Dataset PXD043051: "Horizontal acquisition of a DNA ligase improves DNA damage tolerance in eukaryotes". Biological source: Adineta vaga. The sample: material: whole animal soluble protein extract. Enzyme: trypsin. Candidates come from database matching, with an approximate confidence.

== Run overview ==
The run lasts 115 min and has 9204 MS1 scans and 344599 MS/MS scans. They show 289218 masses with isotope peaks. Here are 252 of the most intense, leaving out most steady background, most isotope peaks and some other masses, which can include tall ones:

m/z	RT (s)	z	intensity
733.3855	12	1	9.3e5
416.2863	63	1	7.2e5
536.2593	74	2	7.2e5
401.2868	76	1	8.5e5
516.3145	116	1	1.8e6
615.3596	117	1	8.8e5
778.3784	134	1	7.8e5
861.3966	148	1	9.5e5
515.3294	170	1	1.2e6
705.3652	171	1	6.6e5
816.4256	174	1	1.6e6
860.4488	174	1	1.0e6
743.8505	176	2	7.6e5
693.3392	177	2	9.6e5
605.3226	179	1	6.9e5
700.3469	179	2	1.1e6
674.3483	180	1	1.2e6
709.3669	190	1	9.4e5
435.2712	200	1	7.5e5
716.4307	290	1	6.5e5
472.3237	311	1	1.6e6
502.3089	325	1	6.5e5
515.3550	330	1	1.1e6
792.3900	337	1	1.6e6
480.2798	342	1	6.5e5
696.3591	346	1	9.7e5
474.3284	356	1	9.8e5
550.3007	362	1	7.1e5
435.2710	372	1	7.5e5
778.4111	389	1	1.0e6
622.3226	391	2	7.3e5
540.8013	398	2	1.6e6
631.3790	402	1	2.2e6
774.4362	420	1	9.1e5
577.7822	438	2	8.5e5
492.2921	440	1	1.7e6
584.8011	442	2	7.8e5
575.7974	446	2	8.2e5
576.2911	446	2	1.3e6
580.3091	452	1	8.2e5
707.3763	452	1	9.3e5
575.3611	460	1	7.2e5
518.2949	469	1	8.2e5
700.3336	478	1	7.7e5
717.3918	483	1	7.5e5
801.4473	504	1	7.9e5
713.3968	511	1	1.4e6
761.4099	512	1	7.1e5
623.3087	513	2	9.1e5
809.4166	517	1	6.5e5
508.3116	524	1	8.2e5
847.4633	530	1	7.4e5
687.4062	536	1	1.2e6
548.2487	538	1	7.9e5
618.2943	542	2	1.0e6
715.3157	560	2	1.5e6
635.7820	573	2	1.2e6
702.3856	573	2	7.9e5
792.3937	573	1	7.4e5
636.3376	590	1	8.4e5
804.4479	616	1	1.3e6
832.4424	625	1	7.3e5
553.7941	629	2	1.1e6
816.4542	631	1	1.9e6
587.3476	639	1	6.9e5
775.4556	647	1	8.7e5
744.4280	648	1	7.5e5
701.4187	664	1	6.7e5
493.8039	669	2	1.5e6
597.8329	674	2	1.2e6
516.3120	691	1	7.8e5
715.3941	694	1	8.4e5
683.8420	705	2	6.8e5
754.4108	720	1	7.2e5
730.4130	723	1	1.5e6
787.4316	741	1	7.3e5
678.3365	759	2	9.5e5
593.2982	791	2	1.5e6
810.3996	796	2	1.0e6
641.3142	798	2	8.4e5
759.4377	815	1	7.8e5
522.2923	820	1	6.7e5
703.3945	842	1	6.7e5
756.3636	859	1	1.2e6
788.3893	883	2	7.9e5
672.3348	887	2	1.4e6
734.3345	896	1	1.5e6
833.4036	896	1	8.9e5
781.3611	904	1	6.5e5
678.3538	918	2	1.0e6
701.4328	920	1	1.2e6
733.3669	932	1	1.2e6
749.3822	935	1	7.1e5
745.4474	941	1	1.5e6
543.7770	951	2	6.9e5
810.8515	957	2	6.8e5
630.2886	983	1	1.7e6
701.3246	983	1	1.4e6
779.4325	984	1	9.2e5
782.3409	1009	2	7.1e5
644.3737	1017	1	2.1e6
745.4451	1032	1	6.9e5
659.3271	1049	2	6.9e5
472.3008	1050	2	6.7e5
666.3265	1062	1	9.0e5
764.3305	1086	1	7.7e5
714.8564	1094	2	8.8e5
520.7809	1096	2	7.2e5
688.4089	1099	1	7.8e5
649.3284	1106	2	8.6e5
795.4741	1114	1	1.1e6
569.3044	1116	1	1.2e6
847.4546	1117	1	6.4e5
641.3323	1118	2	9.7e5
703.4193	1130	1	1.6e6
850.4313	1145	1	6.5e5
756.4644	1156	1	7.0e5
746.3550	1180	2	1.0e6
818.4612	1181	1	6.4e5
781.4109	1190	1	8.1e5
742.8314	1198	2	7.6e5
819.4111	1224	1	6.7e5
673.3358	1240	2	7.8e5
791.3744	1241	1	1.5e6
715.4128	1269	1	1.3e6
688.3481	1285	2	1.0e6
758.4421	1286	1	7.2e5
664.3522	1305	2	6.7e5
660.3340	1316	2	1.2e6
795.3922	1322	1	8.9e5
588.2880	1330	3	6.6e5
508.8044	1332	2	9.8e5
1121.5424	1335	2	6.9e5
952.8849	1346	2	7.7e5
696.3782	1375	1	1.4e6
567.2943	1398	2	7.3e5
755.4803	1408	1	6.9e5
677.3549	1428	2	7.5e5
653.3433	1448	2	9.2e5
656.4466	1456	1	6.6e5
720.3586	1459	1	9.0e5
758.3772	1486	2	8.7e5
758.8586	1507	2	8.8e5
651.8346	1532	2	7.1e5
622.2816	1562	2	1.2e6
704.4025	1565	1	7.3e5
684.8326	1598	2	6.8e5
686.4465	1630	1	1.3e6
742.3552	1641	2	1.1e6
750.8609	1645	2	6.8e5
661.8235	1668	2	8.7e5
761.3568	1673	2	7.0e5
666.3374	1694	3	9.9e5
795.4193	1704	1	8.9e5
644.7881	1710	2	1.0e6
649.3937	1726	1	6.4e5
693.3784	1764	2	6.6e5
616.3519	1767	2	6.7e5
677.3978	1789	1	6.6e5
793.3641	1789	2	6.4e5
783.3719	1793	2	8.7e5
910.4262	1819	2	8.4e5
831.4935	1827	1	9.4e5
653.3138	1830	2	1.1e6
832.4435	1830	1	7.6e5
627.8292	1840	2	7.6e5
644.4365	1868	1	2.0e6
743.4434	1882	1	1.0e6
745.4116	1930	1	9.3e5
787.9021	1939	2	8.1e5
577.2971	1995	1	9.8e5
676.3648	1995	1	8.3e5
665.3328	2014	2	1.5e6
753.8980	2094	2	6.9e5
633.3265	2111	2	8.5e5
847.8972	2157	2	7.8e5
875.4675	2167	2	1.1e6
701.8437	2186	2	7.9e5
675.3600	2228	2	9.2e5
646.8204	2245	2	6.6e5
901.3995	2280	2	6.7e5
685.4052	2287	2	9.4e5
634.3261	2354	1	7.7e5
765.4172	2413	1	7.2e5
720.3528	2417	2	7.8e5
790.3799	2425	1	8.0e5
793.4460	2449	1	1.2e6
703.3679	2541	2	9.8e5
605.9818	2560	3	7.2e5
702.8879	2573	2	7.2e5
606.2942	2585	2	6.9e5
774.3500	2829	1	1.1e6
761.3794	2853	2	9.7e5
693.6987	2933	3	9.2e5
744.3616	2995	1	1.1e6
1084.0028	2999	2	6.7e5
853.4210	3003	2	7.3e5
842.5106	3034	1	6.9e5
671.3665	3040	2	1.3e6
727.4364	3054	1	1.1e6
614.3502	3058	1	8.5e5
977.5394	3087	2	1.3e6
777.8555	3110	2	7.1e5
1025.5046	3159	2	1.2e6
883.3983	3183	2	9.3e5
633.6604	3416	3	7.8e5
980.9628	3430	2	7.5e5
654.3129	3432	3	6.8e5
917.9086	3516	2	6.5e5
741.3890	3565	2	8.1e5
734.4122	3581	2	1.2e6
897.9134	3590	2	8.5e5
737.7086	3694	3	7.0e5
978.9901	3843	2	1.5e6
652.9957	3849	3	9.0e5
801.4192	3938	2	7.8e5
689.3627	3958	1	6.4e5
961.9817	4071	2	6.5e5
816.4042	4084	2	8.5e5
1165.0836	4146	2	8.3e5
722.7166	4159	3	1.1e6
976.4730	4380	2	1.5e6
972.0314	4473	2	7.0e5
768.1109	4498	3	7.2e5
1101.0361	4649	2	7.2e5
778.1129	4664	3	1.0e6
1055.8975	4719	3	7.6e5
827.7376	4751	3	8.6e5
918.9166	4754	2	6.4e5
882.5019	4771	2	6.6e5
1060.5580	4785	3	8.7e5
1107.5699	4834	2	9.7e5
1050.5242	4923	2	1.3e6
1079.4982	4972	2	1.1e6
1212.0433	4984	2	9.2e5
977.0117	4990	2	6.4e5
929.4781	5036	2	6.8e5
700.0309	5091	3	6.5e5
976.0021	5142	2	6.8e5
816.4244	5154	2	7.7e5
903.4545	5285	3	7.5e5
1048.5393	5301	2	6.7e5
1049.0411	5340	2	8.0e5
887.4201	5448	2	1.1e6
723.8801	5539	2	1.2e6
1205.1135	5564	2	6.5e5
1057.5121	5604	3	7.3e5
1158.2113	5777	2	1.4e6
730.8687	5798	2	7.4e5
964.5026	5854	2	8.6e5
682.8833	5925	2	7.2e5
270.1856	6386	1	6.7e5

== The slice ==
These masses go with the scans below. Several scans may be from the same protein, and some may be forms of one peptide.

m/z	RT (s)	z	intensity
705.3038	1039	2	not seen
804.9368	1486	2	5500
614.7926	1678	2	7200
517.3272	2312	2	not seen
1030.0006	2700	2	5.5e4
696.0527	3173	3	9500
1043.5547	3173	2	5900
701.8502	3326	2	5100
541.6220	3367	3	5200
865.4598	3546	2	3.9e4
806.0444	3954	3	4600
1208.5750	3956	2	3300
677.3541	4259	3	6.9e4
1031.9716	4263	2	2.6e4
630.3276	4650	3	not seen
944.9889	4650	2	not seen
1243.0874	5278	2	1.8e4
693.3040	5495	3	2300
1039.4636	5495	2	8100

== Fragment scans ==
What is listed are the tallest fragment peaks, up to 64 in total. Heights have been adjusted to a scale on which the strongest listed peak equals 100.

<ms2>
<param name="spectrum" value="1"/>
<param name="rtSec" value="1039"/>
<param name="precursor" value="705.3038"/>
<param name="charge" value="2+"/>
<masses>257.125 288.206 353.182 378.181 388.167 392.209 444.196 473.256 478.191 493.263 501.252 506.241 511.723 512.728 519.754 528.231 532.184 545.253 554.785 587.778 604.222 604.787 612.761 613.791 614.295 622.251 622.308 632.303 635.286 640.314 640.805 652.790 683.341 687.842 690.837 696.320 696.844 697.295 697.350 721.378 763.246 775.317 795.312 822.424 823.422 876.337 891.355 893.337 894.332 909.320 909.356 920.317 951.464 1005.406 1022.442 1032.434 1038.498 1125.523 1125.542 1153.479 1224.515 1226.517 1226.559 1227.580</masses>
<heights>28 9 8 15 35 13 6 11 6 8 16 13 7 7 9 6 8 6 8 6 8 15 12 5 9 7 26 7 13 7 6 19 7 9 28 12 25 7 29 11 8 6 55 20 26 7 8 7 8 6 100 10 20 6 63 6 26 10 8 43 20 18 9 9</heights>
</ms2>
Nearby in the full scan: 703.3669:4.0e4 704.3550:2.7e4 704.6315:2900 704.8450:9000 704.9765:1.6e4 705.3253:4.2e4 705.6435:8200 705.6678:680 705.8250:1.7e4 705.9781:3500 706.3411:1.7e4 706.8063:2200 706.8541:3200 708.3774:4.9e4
Labelled peaks: 378.181 y3 +AC(+57.02)K, 506.241 y4 +Q, 635.286 y5 +E, 795.312 y6 +C(+57.02), 909.356 y7 +N, 1022.442 y8 +I, 511.723 y8^2, 1153.479 y9 +M, 1224.515 y10 +A, 612.761 y10^2, 257.125 b3 +NAA, 388.167 b4 +M, 501.252 b5 +I, 775.317 b7 +NC(+57.02), 1032.434 b9 +EQ, 891.355 y7-18, 1005.406 y8-17, 473.256 a5, 532.184 int. NC(+57.02)EQ
Proposed peptide: NAAMINC(+57.02)EQAC(+57.02)K (near certain, 99%)
Protein: Uncharacterized protein (EDS130_LOCUS17783, A0A814L475, Adineta ricciae)

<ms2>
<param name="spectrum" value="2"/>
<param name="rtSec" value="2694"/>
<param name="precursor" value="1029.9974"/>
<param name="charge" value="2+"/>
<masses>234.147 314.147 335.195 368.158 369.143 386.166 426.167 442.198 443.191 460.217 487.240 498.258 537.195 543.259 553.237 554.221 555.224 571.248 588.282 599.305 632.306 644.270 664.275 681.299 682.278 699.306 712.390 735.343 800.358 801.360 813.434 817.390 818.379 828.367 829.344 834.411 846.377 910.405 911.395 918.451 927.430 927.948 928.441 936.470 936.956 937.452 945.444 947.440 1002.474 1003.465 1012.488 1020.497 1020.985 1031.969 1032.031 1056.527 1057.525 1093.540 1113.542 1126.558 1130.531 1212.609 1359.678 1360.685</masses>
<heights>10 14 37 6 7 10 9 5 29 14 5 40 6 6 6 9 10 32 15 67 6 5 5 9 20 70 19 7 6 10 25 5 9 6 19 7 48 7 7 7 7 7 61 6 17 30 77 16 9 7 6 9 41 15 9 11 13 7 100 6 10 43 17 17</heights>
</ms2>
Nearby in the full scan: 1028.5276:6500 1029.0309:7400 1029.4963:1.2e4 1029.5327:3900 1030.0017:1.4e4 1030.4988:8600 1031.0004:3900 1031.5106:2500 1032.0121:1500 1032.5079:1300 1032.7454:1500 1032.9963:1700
Labelled peaks: 234.147 y2 +SK, 335.195 y3 +T, 498.258 y4 +Y, 599.305 y5 +T, 712.390 y6 +L, 813.434 y7 +T, 1056.527 y9 +QD, 1113.542 y10 +G, 1003.465 b9, 1020.985 prec-18^2, 368.158 int. QEQ-18, 386.166 int. QEQ, 1057.525 y9 M+1
Proposed peptide: GDQEQQFIGQDTLTYTSK (likely, 80%)
Protein: DUF4139 domain-containing protein (BJG266_LOCUS44883, A0A815V323, Adineta steineri), if the peptide is right

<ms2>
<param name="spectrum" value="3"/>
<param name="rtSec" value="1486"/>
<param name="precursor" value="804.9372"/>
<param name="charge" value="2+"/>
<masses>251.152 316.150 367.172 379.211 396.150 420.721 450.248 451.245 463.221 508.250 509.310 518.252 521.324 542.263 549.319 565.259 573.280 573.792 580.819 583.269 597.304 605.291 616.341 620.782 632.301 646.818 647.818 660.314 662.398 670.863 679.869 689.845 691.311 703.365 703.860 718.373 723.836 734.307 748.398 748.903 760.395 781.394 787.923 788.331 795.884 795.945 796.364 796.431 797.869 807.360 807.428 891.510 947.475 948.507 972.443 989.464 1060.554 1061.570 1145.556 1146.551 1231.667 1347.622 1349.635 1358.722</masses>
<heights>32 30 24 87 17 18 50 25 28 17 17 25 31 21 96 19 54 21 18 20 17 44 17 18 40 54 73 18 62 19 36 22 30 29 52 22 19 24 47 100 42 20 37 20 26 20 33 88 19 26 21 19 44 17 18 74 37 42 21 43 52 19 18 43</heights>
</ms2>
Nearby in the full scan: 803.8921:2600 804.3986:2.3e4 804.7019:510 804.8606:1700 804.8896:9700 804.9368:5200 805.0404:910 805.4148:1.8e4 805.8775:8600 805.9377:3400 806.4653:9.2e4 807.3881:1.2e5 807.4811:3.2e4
Labelled peaks: 605.291 y5, 718.373 y6 +I, 947.475 y8 +TQ, 1060.554 y9 +I, 1358.722 y12 +QAV, 679.869 y12^2, 748.398 y13^2 +H, 251.152 b2 +IH, 379.211 b3 +Q, 450.248 b4 +A, 549.319 b5 +V, 662.398 b6 +I, 891.510 b8 +TQ, 670.863 y12-18^2, 521.324 a5, 795.945 prec-18^2, 796.431 prec-17^2
Proposed peptide: IHQAVITQINNETK (near certain, 99%)
Protein: a variant or close relative of Kinesin-like protein (EDS130_LOCUS35656, A0A815KE28, Adineta ricciae)
Probably mixed in: SDIFGVNDKNEQNK (2+), giving 316.150 b3, 463.221 b4, 632.301 y5, 760.395 y6, 989.464 y8, 1145.556 y10, 1347.622 b12

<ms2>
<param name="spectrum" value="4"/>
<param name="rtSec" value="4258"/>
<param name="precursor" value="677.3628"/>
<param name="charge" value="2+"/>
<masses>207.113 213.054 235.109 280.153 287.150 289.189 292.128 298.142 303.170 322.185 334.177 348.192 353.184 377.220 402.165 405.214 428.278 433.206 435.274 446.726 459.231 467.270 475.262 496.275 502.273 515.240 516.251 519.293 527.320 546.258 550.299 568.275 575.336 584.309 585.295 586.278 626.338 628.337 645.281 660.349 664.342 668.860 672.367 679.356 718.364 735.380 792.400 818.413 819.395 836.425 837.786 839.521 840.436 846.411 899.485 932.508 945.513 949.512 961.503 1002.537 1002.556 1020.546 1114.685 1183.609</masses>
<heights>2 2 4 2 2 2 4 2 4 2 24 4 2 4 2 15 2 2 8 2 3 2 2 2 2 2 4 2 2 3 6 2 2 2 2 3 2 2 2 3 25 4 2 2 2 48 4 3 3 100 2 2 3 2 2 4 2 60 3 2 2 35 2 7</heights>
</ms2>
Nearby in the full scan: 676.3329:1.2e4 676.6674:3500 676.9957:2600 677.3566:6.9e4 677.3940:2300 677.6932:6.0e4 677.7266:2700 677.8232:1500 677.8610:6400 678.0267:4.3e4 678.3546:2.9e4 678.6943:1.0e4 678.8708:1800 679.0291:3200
Labelled peaks: 322.185 y2 +FR, 435.274 y3 +I, 550.299 y4 +D, 664.342 y5 +N, 735.380 y6 +A, 836.425 y7 +T, 949.512 y8 +L, 475.262 y8^2, 1020.546 y9 +A, 1183.609 y10 +Y, 334.177 b3 +GIY, 405.214 b4 +A, 818.413 y7-18, 819.395 y7-17, 1002.537 y9-18, 672.367 b7-18, 377.220 a4, 207.113 int. YA-28, 235.109 int. YA, 348.192 int. IYA, 402.165 int. TAND
Proposed peptide: GIYALTANDIFR (near certain, 99%)
Protein: Kinesin-like protein (EDS130_LOCUS35656, A0A815KE28, Adineta ricciae)

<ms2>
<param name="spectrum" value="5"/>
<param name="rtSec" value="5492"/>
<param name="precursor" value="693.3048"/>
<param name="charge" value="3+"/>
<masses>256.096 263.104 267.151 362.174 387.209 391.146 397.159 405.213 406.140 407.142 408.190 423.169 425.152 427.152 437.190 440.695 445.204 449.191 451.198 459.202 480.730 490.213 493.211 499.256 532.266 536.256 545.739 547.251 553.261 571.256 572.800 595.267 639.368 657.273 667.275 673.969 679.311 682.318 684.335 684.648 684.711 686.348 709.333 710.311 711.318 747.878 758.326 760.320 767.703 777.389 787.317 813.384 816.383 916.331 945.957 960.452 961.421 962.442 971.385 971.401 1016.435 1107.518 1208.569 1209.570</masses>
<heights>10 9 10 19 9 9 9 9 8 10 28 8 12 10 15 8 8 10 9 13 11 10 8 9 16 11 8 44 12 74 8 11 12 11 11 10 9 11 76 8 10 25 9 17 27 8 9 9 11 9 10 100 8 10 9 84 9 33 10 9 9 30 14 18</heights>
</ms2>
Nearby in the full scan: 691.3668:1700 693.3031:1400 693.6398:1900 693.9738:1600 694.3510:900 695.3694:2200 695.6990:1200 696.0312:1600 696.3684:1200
Labelled peaks: 408.190 y3 +C(+57.02)TK, 571.256 y4 +Y, 684.335 y5 +I, 813.384 y6 +E, 960.452 y7 +F, 480.730 y7^2, 1107.518 y8 +F, 1208.569 y9 +T, 547.251 b5, 710.311 b6 +Y, 971.385 b8 +C(+57.02)T, 682.318 a6, 263.104 int. FD, 362.174 int. FDV, 407.142 int. YC(+57.02)T-18, 423.169 int. VYC(+57.02), 425.152 int. YC(+57.02)T, 1209.570 y9 M+1
Proposed peptide: GQFDVYC(+57.02)TFFEIYC(+57.02)TK (near certain, 99%)
Protein: Kinesin-like protein (EDS130_LOCUS35656, A0A815KE28, Adineta ricciae)

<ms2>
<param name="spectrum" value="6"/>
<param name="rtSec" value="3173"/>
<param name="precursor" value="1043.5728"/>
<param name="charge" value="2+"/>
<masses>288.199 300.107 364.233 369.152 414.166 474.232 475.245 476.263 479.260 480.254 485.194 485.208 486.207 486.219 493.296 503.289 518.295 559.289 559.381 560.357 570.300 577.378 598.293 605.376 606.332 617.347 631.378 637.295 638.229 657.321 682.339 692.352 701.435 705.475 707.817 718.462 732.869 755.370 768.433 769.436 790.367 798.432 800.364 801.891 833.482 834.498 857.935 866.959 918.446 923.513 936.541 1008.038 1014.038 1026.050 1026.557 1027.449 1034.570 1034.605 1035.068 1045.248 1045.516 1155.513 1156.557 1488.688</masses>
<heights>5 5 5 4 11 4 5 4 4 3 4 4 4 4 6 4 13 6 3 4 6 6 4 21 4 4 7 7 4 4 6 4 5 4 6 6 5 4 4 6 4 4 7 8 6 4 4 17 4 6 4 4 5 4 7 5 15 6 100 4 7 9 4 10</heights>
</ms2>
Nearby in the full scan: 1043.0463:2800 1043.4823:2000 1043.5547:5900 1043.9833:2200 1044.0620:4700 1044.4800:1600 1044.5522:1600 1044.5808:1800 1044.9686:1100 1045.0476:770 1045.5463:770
Labelled peaks: 288.199 y2 +LR, 518.295 y4 +TE, 631.378 y5 +L, 768.433 y6 +H, 605.376 b5, 718.462 b6 +I, 833.482 b7 +D, 732.869 y12-17^2, 857.935 y14-17^2, 701.435 b6-17, 577.378 a5, 1034.570 prec-18^2, 1035.068 prec-17^2, 364.233 int. LIH, 479.260 int. HLID, 480.254 int. QHLT
Proposed peptide: QLIHLIDTQQQHLTELR (very likely, 90%)
Protein: Kinesin-like protein (EDS130_LOCUS35656, A0A815KE28, Adineta ricciae)

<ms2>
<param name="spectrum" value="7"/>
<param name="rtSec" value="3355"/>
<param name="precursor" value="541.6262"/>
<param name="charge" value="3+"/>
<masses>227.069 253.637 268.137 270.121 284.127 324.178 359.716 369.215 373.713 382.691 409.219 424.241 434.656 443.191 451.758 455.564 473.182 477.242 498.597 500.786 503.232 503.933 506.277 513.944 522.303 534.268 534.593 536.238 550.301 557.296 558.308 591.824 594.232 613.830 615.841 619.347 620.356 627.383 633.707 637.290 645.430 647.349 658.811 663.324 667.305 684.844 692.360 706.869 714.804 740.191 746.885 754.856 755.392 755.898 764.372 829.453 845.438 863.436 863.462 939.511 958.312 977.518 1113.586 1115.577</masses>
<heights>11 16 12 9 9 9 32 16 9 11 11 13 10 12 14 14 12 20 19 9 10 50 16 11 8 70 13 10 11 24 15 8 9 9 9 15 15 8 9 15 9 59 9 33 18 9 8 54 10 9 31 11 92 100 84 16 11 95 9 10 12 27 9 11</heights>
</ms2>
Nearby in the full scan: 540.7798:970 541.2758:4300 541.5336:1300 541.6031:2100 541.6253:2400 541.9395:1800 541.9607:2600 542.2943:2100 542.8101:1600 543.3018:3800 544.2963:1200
Labelled peaks: 477.242 y4, 663.324 y5 +W, 764.372 y6 +T, 382.691 y6^2, 863.436 y7 +V, 1113.586 y9 +HI, 557.296 y9^2, 613.830 y10^2 +L, 706.869 y12^2 +GE, 755.392 y13^2 +P, 503.933 y13^3, 647.349 b6, 324.178 b6^2, 845.438 y7-18, 746.885 y13-17^2, 284.127 int. PGE, 534.268 int. PGELH, 755.898 y13^2 M+1
Proposed peptide: LPGELHIVTWNTSR (near certain, 99%)
Protein: carbonic anhydrase (OKA104_LOCUS570, A0A814AJE4, Adineta steineri)

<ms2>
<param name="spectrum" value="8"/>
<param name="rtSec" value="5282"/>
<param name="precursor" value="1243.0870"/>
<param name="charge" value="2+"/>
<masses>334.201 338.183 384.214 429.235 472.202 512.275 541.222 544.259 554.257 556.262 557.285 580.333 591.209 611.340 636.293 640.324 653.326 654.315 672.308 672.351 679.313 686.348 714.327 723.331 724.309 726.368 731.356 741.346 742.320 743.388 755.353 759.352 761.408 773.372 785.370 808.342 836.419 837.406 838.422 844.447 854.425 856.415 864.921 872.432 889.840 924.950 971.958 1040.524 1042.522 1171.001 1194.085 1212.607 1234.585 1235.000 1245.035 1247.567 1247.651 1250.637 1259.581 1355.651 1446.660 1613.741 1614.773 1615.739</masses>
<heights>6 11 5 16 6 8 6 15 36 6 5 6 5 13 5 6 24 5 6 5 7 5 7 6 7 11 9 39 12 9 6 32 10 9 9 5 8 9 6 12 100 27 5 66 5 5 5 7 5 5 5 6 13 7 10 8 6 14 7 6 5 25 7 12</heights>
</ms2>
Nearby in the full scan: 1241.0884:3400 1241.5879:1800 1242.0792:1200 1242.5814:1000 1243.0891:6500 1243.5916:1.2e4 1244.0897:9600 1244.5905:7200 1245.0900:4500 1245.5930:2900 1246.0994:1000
Labelled peaks: 338.183 y2 +YR, 554.257 y4 +SE, 653.326 y5 +V, 1259.581 y10, 723.331 y11^2 +W, 1613.741 y13 +PA, 429.235 b4, 544.259 b5 +D, 759.352 b7 +QS, 872.432 b8 +I, 1040.524 b10 +PA, 1355.651 b12 +WE, 636.293 y5-17, 714.327 y11-18^2, 654.315 b6-18, 741.346 b7-18, 742.320 b7-17, 854.425 b8-18, 731.356 a7, 844.447 a8, 1234.585 prec-17^2, 472.202 int. EVDQ
Proposed peptide: LSEVDQSIPAWEFQAMVSEYR (near certain, 99%)
Protein: Kinesin-like protein (EDS130_LOCUS35656, A0A815KE28, Adineta ricciae)

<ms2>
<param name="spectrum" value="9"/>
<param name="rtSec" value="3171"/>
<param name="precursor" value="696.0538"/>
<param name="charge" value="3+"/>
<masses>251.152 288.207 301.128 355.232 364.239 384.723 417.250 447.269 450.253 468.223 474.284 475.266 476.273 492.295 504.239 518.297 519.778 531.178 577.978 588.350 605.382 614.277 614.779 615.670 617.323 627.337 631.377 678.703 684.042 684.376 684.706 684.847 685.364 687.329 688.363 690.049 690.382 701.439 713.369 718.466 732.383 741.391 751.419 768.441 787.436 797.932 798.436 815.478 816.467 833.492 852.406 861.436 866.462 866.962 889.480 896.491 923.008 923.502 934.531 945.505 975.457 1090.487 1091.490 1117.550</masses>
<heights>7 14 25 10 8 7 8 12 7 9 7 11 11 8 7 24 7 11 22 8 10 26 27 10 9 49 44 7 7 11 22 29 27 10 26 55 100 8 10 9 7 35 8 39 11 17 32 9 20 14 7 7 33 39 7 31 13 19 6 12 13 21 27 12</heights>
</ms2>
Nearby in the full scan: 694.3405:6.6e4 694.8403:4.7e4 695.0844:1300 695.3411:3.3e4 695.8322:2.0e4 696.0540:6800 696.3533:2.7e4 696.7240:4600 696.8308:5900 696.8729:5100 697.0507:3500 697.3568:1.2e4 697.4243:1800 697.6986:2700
Same neutral mass as scan 6, at another charge and at about the same time. Recurring here: scan 6's b5, b6, b7, y2, y4, y5 and y6.
Labelled peaks: 288.207 y2 +LR, 417.250 y3 +E, 518.297 y4 +T, 631.377 y5 +L, 768.441 y6 +H, 384.723 y6^2, 896.491 y7 +Q, 627.337 y10^2 +TQQ, 684.847 y11^2 +D, 741.391 y12^2 +I, 797.932 y13^2 +L, 866.462 y14^2 +H, 577.978 y14^3, 923.008 y15^2 +I, 615.670 y15^3, 355.232 b3 +QLI, 492.295 b4 +H, 605.382 b5 +L, 718.466 b6 +I, 833.492 b7 +D, 934.531 b8 +T, 751.419 y6-17, 732.383 y12-18^2, 474.284 b4-18, 475.266 b4-17, 588.350 b5-17, 701.439 b6-17, 815.478 b7-18, 816.467 b7-17, 690.049 prec-18^3, 690.382 prec-17^3, 251.152 int. IH, 364.239 int. LIH, 866.962 y14^2 M+1, 923.502 y15^2 M+1
Proposed peptide: QLIHLIDTQQQHLTELR (near certain, 99%)
Protein: Kinesin-like protein (EDS130_LOCUS35656, A0A815KE28, Adineta ricciae)

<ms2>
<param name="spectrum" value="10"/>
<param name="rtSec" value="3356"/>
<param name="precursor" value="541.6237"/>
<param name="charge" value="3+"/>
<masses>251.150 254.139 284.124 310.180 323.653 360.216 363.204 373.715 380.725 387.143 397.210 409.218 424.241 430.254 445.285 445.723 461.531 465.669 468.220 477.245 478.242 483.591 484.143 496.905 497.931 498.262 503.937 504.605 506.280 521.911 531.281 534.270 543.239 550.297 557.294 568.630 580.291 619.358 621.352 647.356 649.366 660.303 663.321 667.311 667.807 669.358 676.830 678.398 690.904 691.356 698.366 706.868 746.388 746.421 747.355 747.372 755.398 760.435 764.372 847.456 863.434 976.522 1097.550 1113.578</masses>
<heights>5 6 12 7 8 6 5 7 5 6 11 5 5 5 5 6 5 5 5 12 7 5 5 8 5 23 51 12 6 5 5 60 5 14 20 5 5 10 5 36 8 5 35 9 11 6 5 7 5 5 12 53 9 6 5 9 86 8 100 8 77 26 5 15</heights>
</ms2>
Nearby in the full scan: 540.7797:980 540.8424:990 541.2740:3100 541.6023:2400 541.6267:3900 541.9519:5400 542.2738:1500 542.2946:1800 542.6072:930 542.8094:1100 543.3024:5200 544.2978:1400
Same precursor as scan 7 and at about the same time. Shared peaks include scan 7's y4, y5, y6, y7, y9, y9^2, y12^2 and y13^2.
Labelled peaks: 363.204 y3 +TSR, 477.245 y4 +N, 663.321 y5 +W, 764.372 y6 +T, 863.434 y7 +V, 976.522 y8 +I, 1113.578 y9 +H, 557.294 y9^2, 706.868 y12^2 +GEL, 755.398 y13^2 +P, 397.210 b4, 647.356 b6 +LH, 760.435 b7 +I, 380.725 b7^2, 430.254 b8^2 +V, 323.653 y5-17^2, 747.355 y6-17, 669.358 y11-18^2, 698.366 y12-17^2, 746.388 y13-18^2, 619.358 a6, 251.150 int. LH, 284.124 int. PGE, 534.270 int. PGELH
Proposed peptide: LPGELHIVTWNTSR (near certain, 99%)
Protein: carbonic anhydrase (OKA104_LOCUS570, A0A814AJE4, Adineta steineri)

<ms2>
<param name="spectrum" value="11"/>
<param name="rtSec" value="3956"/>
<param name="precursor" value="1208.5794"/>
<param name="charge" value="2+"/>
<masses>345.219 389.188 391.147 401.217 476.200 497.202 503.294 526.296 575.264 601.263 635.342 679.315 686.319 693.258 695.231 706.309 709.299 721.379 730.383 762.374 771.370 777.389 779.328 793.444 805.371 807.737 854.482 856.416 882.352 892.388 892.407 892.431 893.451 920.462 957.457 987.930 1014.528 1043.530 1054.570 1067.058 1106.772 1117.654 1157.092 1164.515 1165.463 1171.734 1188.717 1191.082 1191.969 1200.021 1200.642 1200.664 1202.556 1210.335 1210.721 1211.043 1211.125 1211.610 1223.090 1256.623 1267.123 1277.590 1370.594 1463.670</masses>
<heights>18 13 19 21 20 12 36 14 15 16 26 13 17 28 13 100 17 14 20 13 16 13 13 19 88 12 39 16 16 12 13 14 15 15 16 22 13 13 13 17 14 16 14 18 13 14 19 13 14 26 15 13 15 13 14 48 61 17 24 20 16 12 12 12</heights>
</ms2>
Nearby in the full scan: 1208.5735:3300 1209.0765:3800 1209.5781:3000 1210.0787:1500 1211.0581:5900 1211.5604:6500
Labelled peaks: 503.294 y4, 854.482 y7 +HTL, 1054.570 y9 +AE, 1256.623 y11 +SD, 391.147 b3 +VC(+57.02)M, 575.264 b5 +IA, 706.309 b6 +M, 805.371 b7 +V, 892.407 b8 +S, 389.188 int. AMVS, 476.200 int. C(+57.02)MIA
Proposed peptide: VC(+57.02)MIAMVSPGNSDAEHTLNTLR (very likely, 90%)
Protein: Kinesin-like protein (EDS130_LOCUS35656, A0A815KE28, Adineta ricciae)

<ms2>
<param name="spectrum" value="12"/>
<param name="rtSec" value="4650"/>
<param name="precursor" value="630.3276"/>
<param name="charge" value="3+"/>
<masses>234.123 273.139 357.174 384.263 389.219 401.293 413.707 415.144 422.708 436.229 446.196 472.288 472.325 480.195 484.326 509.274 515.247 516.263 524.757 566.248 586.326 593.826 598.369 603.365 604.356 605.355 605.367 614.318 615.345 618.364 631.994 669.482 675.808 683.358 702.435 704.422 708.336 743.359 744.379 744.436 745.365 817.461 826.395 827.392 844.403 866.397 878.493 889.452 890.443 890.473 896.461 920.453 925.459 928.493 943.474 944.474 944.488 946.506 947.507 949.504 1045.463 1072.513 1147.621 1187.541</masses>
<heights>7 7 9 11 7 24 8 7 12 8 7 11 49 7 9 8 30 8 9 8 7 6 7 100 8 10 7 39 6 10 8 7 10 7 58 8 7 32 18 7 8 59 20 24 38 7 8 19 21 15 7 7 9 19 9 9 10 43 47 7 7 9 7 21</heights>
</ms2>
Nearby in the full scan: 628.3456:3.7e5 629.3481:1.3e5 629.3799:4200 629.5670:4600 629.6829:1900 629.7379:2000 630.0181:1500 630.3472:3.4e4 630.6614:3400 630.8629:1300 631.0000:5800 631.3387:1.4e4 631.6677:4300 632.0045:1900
Labelled peaks: 401.293 y3 +LIR, 472.325 y4 +A, 603.365 y5 +M, 702.435 y6 +V, 817.461 y7 +D, 946.506 y8 +E, 515.247 b4, 614.318 b5 +V, 844.403 b7 +E(+14.02)S, 422.708 b7^2, 943.474 b8 +V, 1072.513 b9 +E, 1187.541 b10 +D, 384.263 y3-17, 928.493 y8-18, 826.395 b7-18, 413.707 b7-18^2, 925.459 b8-18, 357.174 int. EQV, 944.474 b8 M+1, 947.507 y8 M+1
Proposed peptide: KEEQVE(+14.02)SVEDVMALIR (toss-up, 50%)
Protein: Kinesin-like protein (EDS130_LOCUS35656, A0A815KE28, Adineta ricciae), if the peptide is right

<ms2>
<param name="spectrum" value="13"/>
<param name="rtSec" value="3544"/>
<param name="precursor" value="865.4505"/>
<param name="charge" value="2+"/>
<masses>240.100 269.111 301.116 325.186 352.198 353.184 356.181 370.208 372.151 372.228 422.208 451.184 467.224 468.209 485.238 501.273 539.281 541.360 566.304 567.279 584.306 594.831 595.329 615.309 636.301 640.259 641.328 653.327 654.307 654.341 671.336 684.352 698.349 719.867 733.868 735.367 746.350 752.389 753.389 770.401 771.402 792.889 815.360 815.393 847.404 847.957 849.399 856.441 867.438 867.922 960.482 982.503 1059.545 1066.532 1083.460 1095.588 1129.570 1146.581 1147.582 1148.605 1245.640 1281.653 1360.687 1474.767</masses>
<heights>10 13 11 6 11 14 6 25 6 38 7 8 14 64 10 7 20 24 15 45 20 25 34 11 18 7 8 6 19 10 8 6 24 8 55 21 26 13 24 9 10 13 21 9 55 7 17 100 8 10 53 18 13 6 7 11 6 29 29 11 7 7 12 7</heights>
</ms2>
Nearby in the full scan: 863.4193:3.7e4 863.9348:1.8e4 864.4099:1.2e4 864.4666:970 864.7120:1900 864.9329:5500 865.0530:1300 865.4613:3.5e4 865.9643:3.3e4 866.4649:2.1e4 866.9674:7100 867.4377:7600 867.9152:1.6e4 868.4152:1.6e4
Labelled peaks: 372.228 y3 +PQK, 501.273 y4 +E, 615.309 y5 +N, 746.350 y6 +M, 847.404 y7 +T, 960.482 y8 +L, 1059.545 y9 +V, 1146.581 y10 +S, 1245.640 y11 +V, 1360.687 y12 +D, 370.208 b3 +QQL, 485.238 b4 +D, 584.306 b5 +V, 671.336 b6 +S, 770.401 b7 +V, 1129.570 y10-17, 792.889 y14-17^2, 240.100 b2-17, 352.198 b3-18, 353.184 b3-17, 467.224 b4-18, 468.209 b4-17, 566.304 b5-18, 567.279 b5-17, 653.327 b6-18, 654.307 b6-17, 752.389 b7-18, 753.389 b7-17, 856.441 prec-18^2, 1147.582 y10 M+1
Proposed peptide: QQLDVSVLTMNEPQK (near certain, 99%)
Protein: Kinesin-like protein (EDS130_LOCUS35656, A0A815KE28, Adineta ricciae)

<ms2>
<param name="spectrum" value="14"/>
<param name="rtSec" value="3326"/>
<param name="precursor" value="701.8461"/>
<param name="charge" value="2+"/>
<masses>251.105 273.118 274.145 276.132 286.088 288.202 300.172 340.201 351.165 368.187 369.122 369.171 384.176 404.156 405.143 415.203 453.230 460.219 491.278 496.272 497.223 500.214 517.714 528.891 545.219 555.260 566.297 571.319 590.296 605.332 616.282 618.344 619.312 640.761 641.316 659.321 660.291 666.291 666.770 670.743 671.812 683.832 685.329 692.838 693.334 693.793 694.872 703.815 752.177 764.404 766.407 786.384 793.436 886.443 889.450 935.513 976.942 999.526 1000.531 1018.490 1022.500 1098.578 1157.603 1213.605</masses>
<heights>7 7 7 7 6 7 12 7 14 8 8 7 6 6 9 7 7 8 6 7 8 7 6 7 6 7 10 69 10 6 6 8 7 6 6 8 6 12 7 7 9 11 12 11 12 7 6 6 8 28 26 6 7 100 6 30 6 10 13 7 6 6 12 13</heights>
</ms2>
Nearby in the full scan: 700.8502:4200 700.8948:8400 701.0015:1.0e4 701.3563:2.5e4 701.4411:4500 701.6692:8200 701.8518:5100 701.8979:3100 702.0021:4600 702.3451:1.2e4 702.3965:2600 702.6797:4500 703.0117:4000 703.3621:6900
Labelled peaks: 288.202 y2 +LR, 571.319 y5 +PGE, 886.443 y7 +WE, 999.526 y8 +L, 1157.603 y10 +GT, 404.156 b4, 286.088 b3-17, 500.214 b5-17, 692.838 prec-18^2, 693.334 prec-17^2, 273.118 int. NGT
Proposed peptide: MNGTLWEPGELR (likely, 80%)
Protein: RING-type domain-containing protein (IZO911_LOCUS38937, A0A815K4D6, Adineta steineri), if the peptide is right

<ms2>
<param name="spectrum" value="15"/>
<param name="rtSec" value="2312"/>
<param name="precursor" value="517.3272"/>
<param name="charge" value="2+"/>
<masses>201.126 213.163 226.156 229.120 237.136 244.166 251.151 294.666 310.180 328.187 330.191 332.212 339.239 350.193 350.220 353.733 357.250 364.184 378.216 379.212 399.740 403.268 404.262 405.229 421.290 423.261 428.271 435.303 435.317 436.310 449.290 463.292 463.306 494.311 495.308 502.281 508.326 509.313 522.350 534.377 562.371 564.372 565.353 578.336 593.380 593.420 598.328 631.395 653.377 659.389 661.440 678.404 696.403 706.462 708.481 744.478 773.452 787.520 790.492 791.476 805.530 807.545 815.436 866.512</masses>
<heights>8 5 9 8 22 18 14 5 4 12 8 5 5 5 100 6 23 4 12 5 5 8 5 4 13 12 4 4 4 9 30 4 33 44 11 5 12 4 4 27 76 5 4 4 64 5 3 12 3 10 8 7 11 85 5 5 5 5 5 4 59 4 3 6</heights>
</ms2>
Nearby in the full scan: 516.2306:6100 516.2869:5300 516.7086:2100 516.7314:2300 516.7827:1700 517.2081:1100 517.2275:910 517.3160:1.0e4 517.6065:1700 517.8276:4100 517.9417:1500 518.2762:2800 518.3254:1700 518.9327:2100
Labelled peaks: 244.166 y2 +PK, 357.250 y3 +L, 494.311 y4 +H, 593.380 y5 +V, 706.462 y6 +I, 353.733 y6^2, 805.530 y7 +V, 403.268 y7^2, 229.120 b2 +EV, 328.187 b3 +V, 226.156 y2-18, 339.239 y3-18, 310.180 b3-18, 423.261 b4-18, 659.389 b6-18, 201.126 a2, 237.136 int. VH, 251.151 int. HL, 350.220 int. IVH, 449.290 int. VIVH, 463.306 int. IVHL
Proposed peptide: EVVIVHLPK (near certain, 99%)
Protein: Kinesin-like protein (EDS130_LOCUS35656, A0A815KE28, Adineta ricciae)

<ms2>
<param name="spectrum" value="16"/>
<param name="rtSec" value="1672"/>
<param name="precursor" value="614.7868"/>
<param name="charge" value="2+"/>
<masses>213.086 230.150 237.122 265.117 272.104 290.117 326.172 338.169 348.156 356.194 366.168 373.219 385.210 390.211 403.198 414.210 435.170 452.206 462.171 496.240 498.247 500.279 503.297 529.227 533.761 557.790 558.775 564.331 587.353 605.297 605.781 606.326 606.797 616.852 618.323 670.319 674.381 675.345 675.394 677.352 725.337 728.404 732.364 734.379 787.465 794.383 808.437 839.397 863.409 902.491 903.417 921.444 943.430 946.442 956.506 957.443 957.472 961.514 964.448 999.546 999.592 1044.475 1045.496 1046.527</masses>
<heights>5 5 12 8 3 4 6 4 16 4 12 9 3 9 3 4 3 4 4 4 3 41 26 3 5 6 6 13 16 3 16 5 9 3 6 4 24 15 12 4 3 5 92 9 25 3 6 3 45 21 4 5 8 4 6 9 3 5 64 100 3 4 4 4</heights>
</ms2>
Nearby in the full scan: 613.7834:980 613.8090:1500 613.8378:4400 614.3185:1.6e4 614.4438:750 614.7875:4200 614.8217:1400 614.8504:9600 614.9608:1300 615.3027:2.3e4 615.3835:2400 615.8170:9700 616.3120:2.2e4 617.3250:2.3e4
Labelled peaks: 390.211 y3 +SQR, 503.297 y4 +L, 618.323 y5 +D, 675.345 y6 +G, 732.364 y7 +G, 863.409 y8 +M, 964.448 y9 +T, 265.117 b2 +TY, 366.168 b3 +T, 946.442 y9-18, 348.156 b3-18, 237.122 a2, 605.781 prec-18^2, 290.117 int. TMG
Proposed peptide: TYTMGGDLSQR (near certain, 99%)
Protein: Kinesin-like protein (EDS130_LOCUS35656, A0A815KE28, Adineta ricciae)
Probably mixed in: TKPDLSTLPTR (2+), giving 230.150 b2, 373.219 y3, 587.353 y5, 674.381 y6, 787.465 y7, 902.491 y8, 999.546 y9

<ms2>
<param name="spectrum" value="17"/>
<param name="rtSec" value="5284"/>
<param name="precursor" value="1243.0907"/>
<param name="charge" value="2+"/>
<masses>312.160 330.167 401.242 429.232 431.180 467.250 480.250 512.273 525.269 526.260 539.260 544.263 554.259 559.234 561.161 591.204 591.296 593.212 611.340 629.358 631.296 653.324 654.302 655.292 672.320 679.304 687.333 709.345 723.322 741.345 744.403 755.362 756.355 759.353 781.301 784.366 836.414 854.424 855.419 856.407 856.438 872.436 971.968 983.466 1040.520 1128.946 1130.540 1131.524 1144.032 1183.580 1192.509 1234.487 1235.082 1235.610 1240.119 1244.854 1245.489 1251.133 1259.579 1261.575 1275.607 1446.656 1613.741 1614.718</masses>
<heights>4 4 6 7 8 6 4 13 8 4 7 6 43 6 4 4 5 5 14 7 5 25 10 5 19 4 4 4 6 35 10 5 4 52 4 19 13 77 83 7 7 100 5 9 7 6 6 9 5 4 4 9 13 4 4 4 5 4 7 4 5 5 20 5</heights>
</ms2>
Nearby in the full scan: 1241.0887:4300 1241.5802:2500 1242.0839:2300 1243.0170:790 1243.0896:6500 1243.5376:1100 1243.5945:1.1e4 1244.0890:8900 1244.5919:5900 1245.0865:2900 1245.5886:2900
Same precursor as scan 8 and at about the same time. Shared peaks include that scan's b7, b8, b10, y4, y5, y10, y11^2 and y13.
Labelled peaks: 554.259 y4, 653.324 y5 +V, 784.366 y6 +M, 855.419 y7 +A, 983.466 y8 +Q, 1130.540 y9 +F, 1259.579 y10 +E, 723.322 y11^2 +W, 1613.741 y13 +PA, 330.167 b3 +LSE, 429.232 b4 +V, 544.263 b5 +D, 672.320 b6 +Q, 759.353 b7 +S, 872.436 b8 +I, 1040.520 b10 +PA, 312.160 b3-18, 526.260 b5-18, 654.302 b6-18, 655.292 b6-17, 741.345 b7-18, 854.424 b8-18, 401.242 a4, 431.180 int. SEVD
Proposed peptide: LSEVDQSIPAWEFQAMVSEYR (near certain, 99%)
Protein: Kinesin-like protein (EDS130_LOCUS35656, A0A815KE28, Adineta ricciae)

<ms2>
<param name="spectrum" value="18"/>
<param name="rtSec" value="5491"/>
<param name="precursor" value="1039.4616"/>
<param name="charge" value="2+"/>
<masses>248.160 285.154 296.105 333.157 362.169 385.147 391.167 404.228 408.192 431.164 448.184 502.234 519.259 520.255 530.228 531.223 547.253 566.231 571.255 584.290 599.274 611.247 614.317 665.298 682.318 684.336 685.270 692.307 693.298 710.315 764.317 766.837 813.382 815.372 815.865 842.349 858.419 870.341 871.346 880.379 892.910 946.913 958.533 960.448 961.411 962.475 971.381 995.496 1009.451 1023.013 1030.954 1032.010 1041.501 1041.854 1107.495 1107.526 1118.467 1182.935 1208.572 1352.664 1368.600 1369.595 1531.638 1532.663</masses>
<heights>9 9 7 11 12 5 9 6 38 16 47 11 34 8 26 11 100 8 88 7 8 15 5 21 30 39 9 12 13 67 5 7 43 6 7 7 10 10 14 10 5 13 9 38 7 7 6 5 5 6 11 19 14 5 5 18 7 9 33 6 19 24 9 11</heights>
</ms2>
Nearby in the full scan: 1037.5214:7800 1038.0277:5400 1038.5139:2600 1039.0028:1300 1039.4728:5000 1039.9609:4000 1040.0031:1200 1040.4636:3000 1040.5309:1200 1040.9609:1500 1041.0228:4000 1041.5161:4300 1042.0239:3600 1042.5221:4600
Same neutral mass as scan 5, in a different charge state and at about the same time. The peaks in common include scan 5's b8, y3, y4, y5, y6, y7, y8 and y9.
Labelled peaks: 248.160 y2 +TK, 408.192 y3 +C(+57.02), 571.255 y4 +Y, 684.336 y5 +I, 813.382 y6 +E, 960.448 y7 +F, 1107.526 y8 +F, 1208.572 y9 +T, 1368.600 y10 +C(+57.02), 1531.638 y11 +Y, 815.865 y12^2 +V, 946.913 y14^2 +FD, 333.157 b3 +GQF, 448.184 b4 +D, 547.253 b5 +V, 710.315 b6 +Y, 870.341 b7 +C(+57.02), 971.381 b8 +T, 1118.467 b9 +F, 391.167 y3-17, 431.164 b4-17, 530.228 b5-17, 692.307 b6-18, 693.298 b6-17, 519.259 a5, 682.318 a6, 842.349 a7, 1030.954 prec-17^2, 362.169 int. FDV, 566.231 int. EIYC(+57.02), 1369.595 y10 M+1
Proposed peptide: GQFDVYC(+57.02)TFFEIYC(+57.02)TK (near certain, 99%)
Protein: Kinesin-like protein (EDS130_LOCUS35656, A0A815KE28, Adineta ricciae)

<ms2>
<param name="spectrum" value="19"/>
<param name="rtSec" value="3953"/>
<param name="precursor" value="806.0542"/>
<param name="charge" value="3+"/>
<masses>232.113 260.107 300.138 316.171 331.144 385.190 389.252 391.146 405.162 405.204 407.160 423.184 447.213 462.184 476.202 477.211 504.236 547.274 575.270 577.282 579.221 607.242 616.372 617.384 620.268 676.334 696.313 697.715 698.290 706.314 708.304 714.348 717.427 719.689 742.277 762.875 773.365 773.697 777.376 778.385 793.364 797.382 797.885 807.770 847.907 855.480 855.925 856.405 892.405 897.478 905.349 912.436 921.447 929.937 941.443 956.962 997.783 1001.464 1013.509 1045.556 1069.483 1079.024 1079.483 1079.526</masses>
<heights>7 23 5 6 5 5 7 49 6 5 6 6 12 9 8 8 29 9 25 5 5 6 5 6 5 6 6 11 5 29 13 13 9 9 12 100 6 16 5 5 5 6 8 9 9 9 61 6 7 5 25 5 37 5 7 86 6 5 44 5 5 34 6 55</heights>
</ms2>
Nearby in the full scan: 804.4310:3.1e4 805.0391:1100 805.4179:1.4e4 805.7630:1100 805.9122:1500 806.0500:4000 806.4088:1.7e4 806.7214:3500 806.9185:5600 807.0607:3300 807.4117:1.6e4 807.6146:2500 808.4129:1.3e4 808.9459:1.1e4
The same neutral mass as scan 11, at another charge and at about the same time. Recurring here: scan 11's b3, b5, b6 and b8.
Labelled peaks: 389.252 y3 +TLR, 616.372 y5 +LN, 717.427 y6 +T, 714.348 y13^2, 762.875 y14^2 +P, 855.925 y16^2 +VS, 921.447 y17^2 +M, 956.962 y18^2 +A, 1013.509 y19^2 +I, 1079.024 y20^2 +M, 719.689 y20^3, 260.107 b2 +VC(+57.02), 391.146 b3 +M, 504.236 b4 +I, 575.270 b5 +A, 706.314 b6 +M, 892.405 b8 +VS, 797.382 y15-18^2, 797.885 y15-17^2, 912.436 y17-18^2, 232.113 a2, 547.274 a5, 316.171 int. MIA, 405.162 int. C(+57.02)MI, 447.213 int. MIAM, 476.202 int. C(+57.02)MIA, 1079.526 y20^2 M+1
Proposed peptide: VC(+57.02)MIAMVSPGNSDAEHTLNTLR (very likely, 90%)
Protein: Kinesin-like protein (EDS130_LOCUS35656, A0A815KE28, Adineta ricciae)

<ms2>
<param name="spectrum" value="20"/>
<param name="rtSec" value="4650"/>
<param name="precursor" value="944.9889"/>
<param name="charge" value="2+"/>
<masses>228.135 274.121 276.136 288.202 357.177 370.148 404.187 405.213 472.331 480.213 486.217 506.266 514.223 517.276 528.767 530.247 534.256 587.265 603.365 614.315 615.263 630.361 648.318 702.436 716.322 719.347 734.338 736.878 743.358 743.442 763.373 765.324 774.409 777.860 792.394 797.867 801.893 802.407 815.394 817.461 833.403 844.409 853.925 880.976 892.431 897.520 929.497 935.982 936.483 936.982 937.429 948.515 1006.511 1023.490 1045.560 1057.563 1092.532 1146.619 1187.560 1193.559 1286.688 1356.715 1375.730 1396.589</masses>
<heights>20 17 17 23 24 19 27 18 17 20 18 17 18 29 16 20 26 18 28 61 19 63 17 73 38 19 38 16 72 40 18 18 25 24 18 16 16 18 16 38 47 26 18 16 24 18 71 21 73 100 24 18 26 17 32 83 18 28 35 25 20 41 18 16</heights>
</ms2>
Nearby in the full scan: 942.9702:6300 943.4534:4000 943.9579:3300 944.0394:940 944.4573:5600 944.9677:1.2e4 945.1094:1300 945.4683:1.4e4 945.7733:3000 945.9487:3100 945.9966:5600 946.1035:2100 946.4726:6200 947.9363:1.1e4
Labelled peaks: -
Proposed peptide: unknown

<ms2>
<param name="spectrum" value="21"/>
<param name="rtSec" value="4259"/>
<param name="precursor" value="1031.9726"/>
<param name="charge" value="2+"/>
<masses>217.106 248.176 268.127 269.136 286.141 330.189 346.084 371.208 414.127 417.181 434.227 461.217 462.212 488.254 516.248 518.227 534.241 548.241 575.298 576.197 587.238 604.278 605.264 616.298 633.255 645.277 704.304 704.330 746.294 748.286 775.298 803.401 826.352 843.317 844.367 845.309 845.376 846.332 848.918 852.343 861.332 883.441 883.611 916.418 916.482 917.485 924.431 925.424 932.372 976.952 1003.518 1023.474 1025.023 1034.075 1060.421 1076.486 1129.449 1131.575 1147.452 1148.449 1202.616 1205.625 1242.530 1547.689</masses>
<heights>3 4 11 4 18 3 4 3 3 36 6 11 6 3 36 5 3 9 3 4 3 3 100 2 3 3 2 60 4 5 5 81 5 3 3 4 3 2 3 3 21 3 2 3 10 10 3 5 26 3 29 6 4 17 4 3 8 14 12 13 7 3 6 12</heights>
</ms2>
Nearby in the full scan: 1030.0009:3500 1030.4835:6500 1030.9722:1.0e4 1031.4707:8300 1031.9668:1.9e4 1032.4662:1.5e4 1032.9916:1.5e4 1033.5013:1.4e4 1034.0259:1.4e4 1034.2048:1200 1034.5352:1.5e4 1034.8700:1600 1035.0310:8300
Labelled peaks: 548.241 y5, 605.264 y6 +G, 704.330 y7 +V, 803.401 y8 +V, 916.482 y9 +I, 1003.518 y10 +S, 1131.575 y11 +Q, 932.372 b9, 1060.421 b10 +Q, 1147.452 b11 +S, 1129.449 b11-18, 1242.530 b12-18, 917.485 y9 M+1, 1148.449 b11 M+1
Proposed peptide: M(+15.99)AATIN(-17.03)DDTQSIVVGNGSDR (long shot, 35%)
Protein: carbonic anhydrase (OKA104_LOCUS570, A0A814AJE4, Adineta steineri), if the peptide is right

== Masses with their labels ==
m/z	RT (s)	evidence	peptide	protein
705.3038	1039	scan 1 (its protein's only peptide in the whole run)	NAAMINC(+57.02)EQAC(+57.02)K	Uncharacterized protein (A0A814L475) (rests on one peptide)
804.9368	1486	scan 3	IHQAVITQINNETK	a variant or close relative of Kinesin-like protein (A0A815KE28)
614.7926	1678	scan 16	TYTMGGDLSQR	Kinesin-like protein (A0A815KE28)
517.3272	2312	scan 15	EVVIVHLPK	Kinesin-like protein (A0A815KE28)
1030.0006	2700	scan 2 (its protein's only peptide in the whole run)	GDQEQQFIGQDTLTYTSK (uncertain)	DUF4139 domain-containing protein (A0A815V323), if the peptide is right (rests on one peptide)
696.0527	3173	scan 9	QLIHLIDTQQQHLTELR	Kinesin-like protein (A0A815KE28)
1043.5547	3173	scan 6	QLIHLIDTQQQHLTELR	Kinesin-like protein (A0A815KE28)
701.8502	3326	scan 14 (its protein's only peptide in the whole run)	MNGTLWEPGELR (uncertain)	RING-type domain-containing protein (A0A815K4D6), if the peptide is right (rests on one peptide)
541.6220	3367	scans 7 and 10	LPGELHIVTWNTSR	carbonic anhydrase (A0A814AJE4)
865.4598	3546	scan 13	QQLDVSVLTMNEPQK	Kinesin-like protein (A0A815KE28)
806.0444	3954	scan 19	VC(+57.02)MIAMVSPGNSDAEHTLNTLR	Kinesin-like protein (A0A815KE28)
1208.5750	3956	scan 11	VC(+57.02)MIAMVSPGNSDAEHTLNTLR	Kinesin-like protein (A0A815KE28)
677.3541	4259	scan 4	GIYALTANDIFR	Kinesin-like protein (A0A815KE28)
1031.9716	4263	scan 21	M(+15.99)AATIN(-17.03)DDTQSIVVGNGSDR (only a guess)	carbonic anhydrase (A0A814AJE4), if the peptide is right
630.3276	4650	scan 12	KEEQVE(+14.02)SVEDVMALIR (uncertain)	Kinesin-like protein (A0A815KE28), if the peptide is right
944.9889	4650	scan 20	no label	-
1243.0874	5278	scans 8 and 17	LSEVDQSIPAWEFQAMVSEYR	Kinesin-like protein (A0A815KE28)
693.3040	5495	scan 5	GQFDVYC(+57.02)TFFEIYC(+57.02)TK	Kinesin-like protein (A0A815KE28)
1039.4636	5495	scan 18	GQFDVYC(+57.02)TFFEIYC(+57.02)TK	Kinesin-like protein (A0A815KE28)

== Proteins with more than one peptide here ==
- Scans 3, 4, 5, 6, 8, 9, 11, 13, 15, 16, 17, 18 and 19: 9 peptides of Kinesin-like protein (EDS130_LOCUS35656, A0A815KE28, Adineta ricciae) or of its close relatives. Scan 12 may belong here too.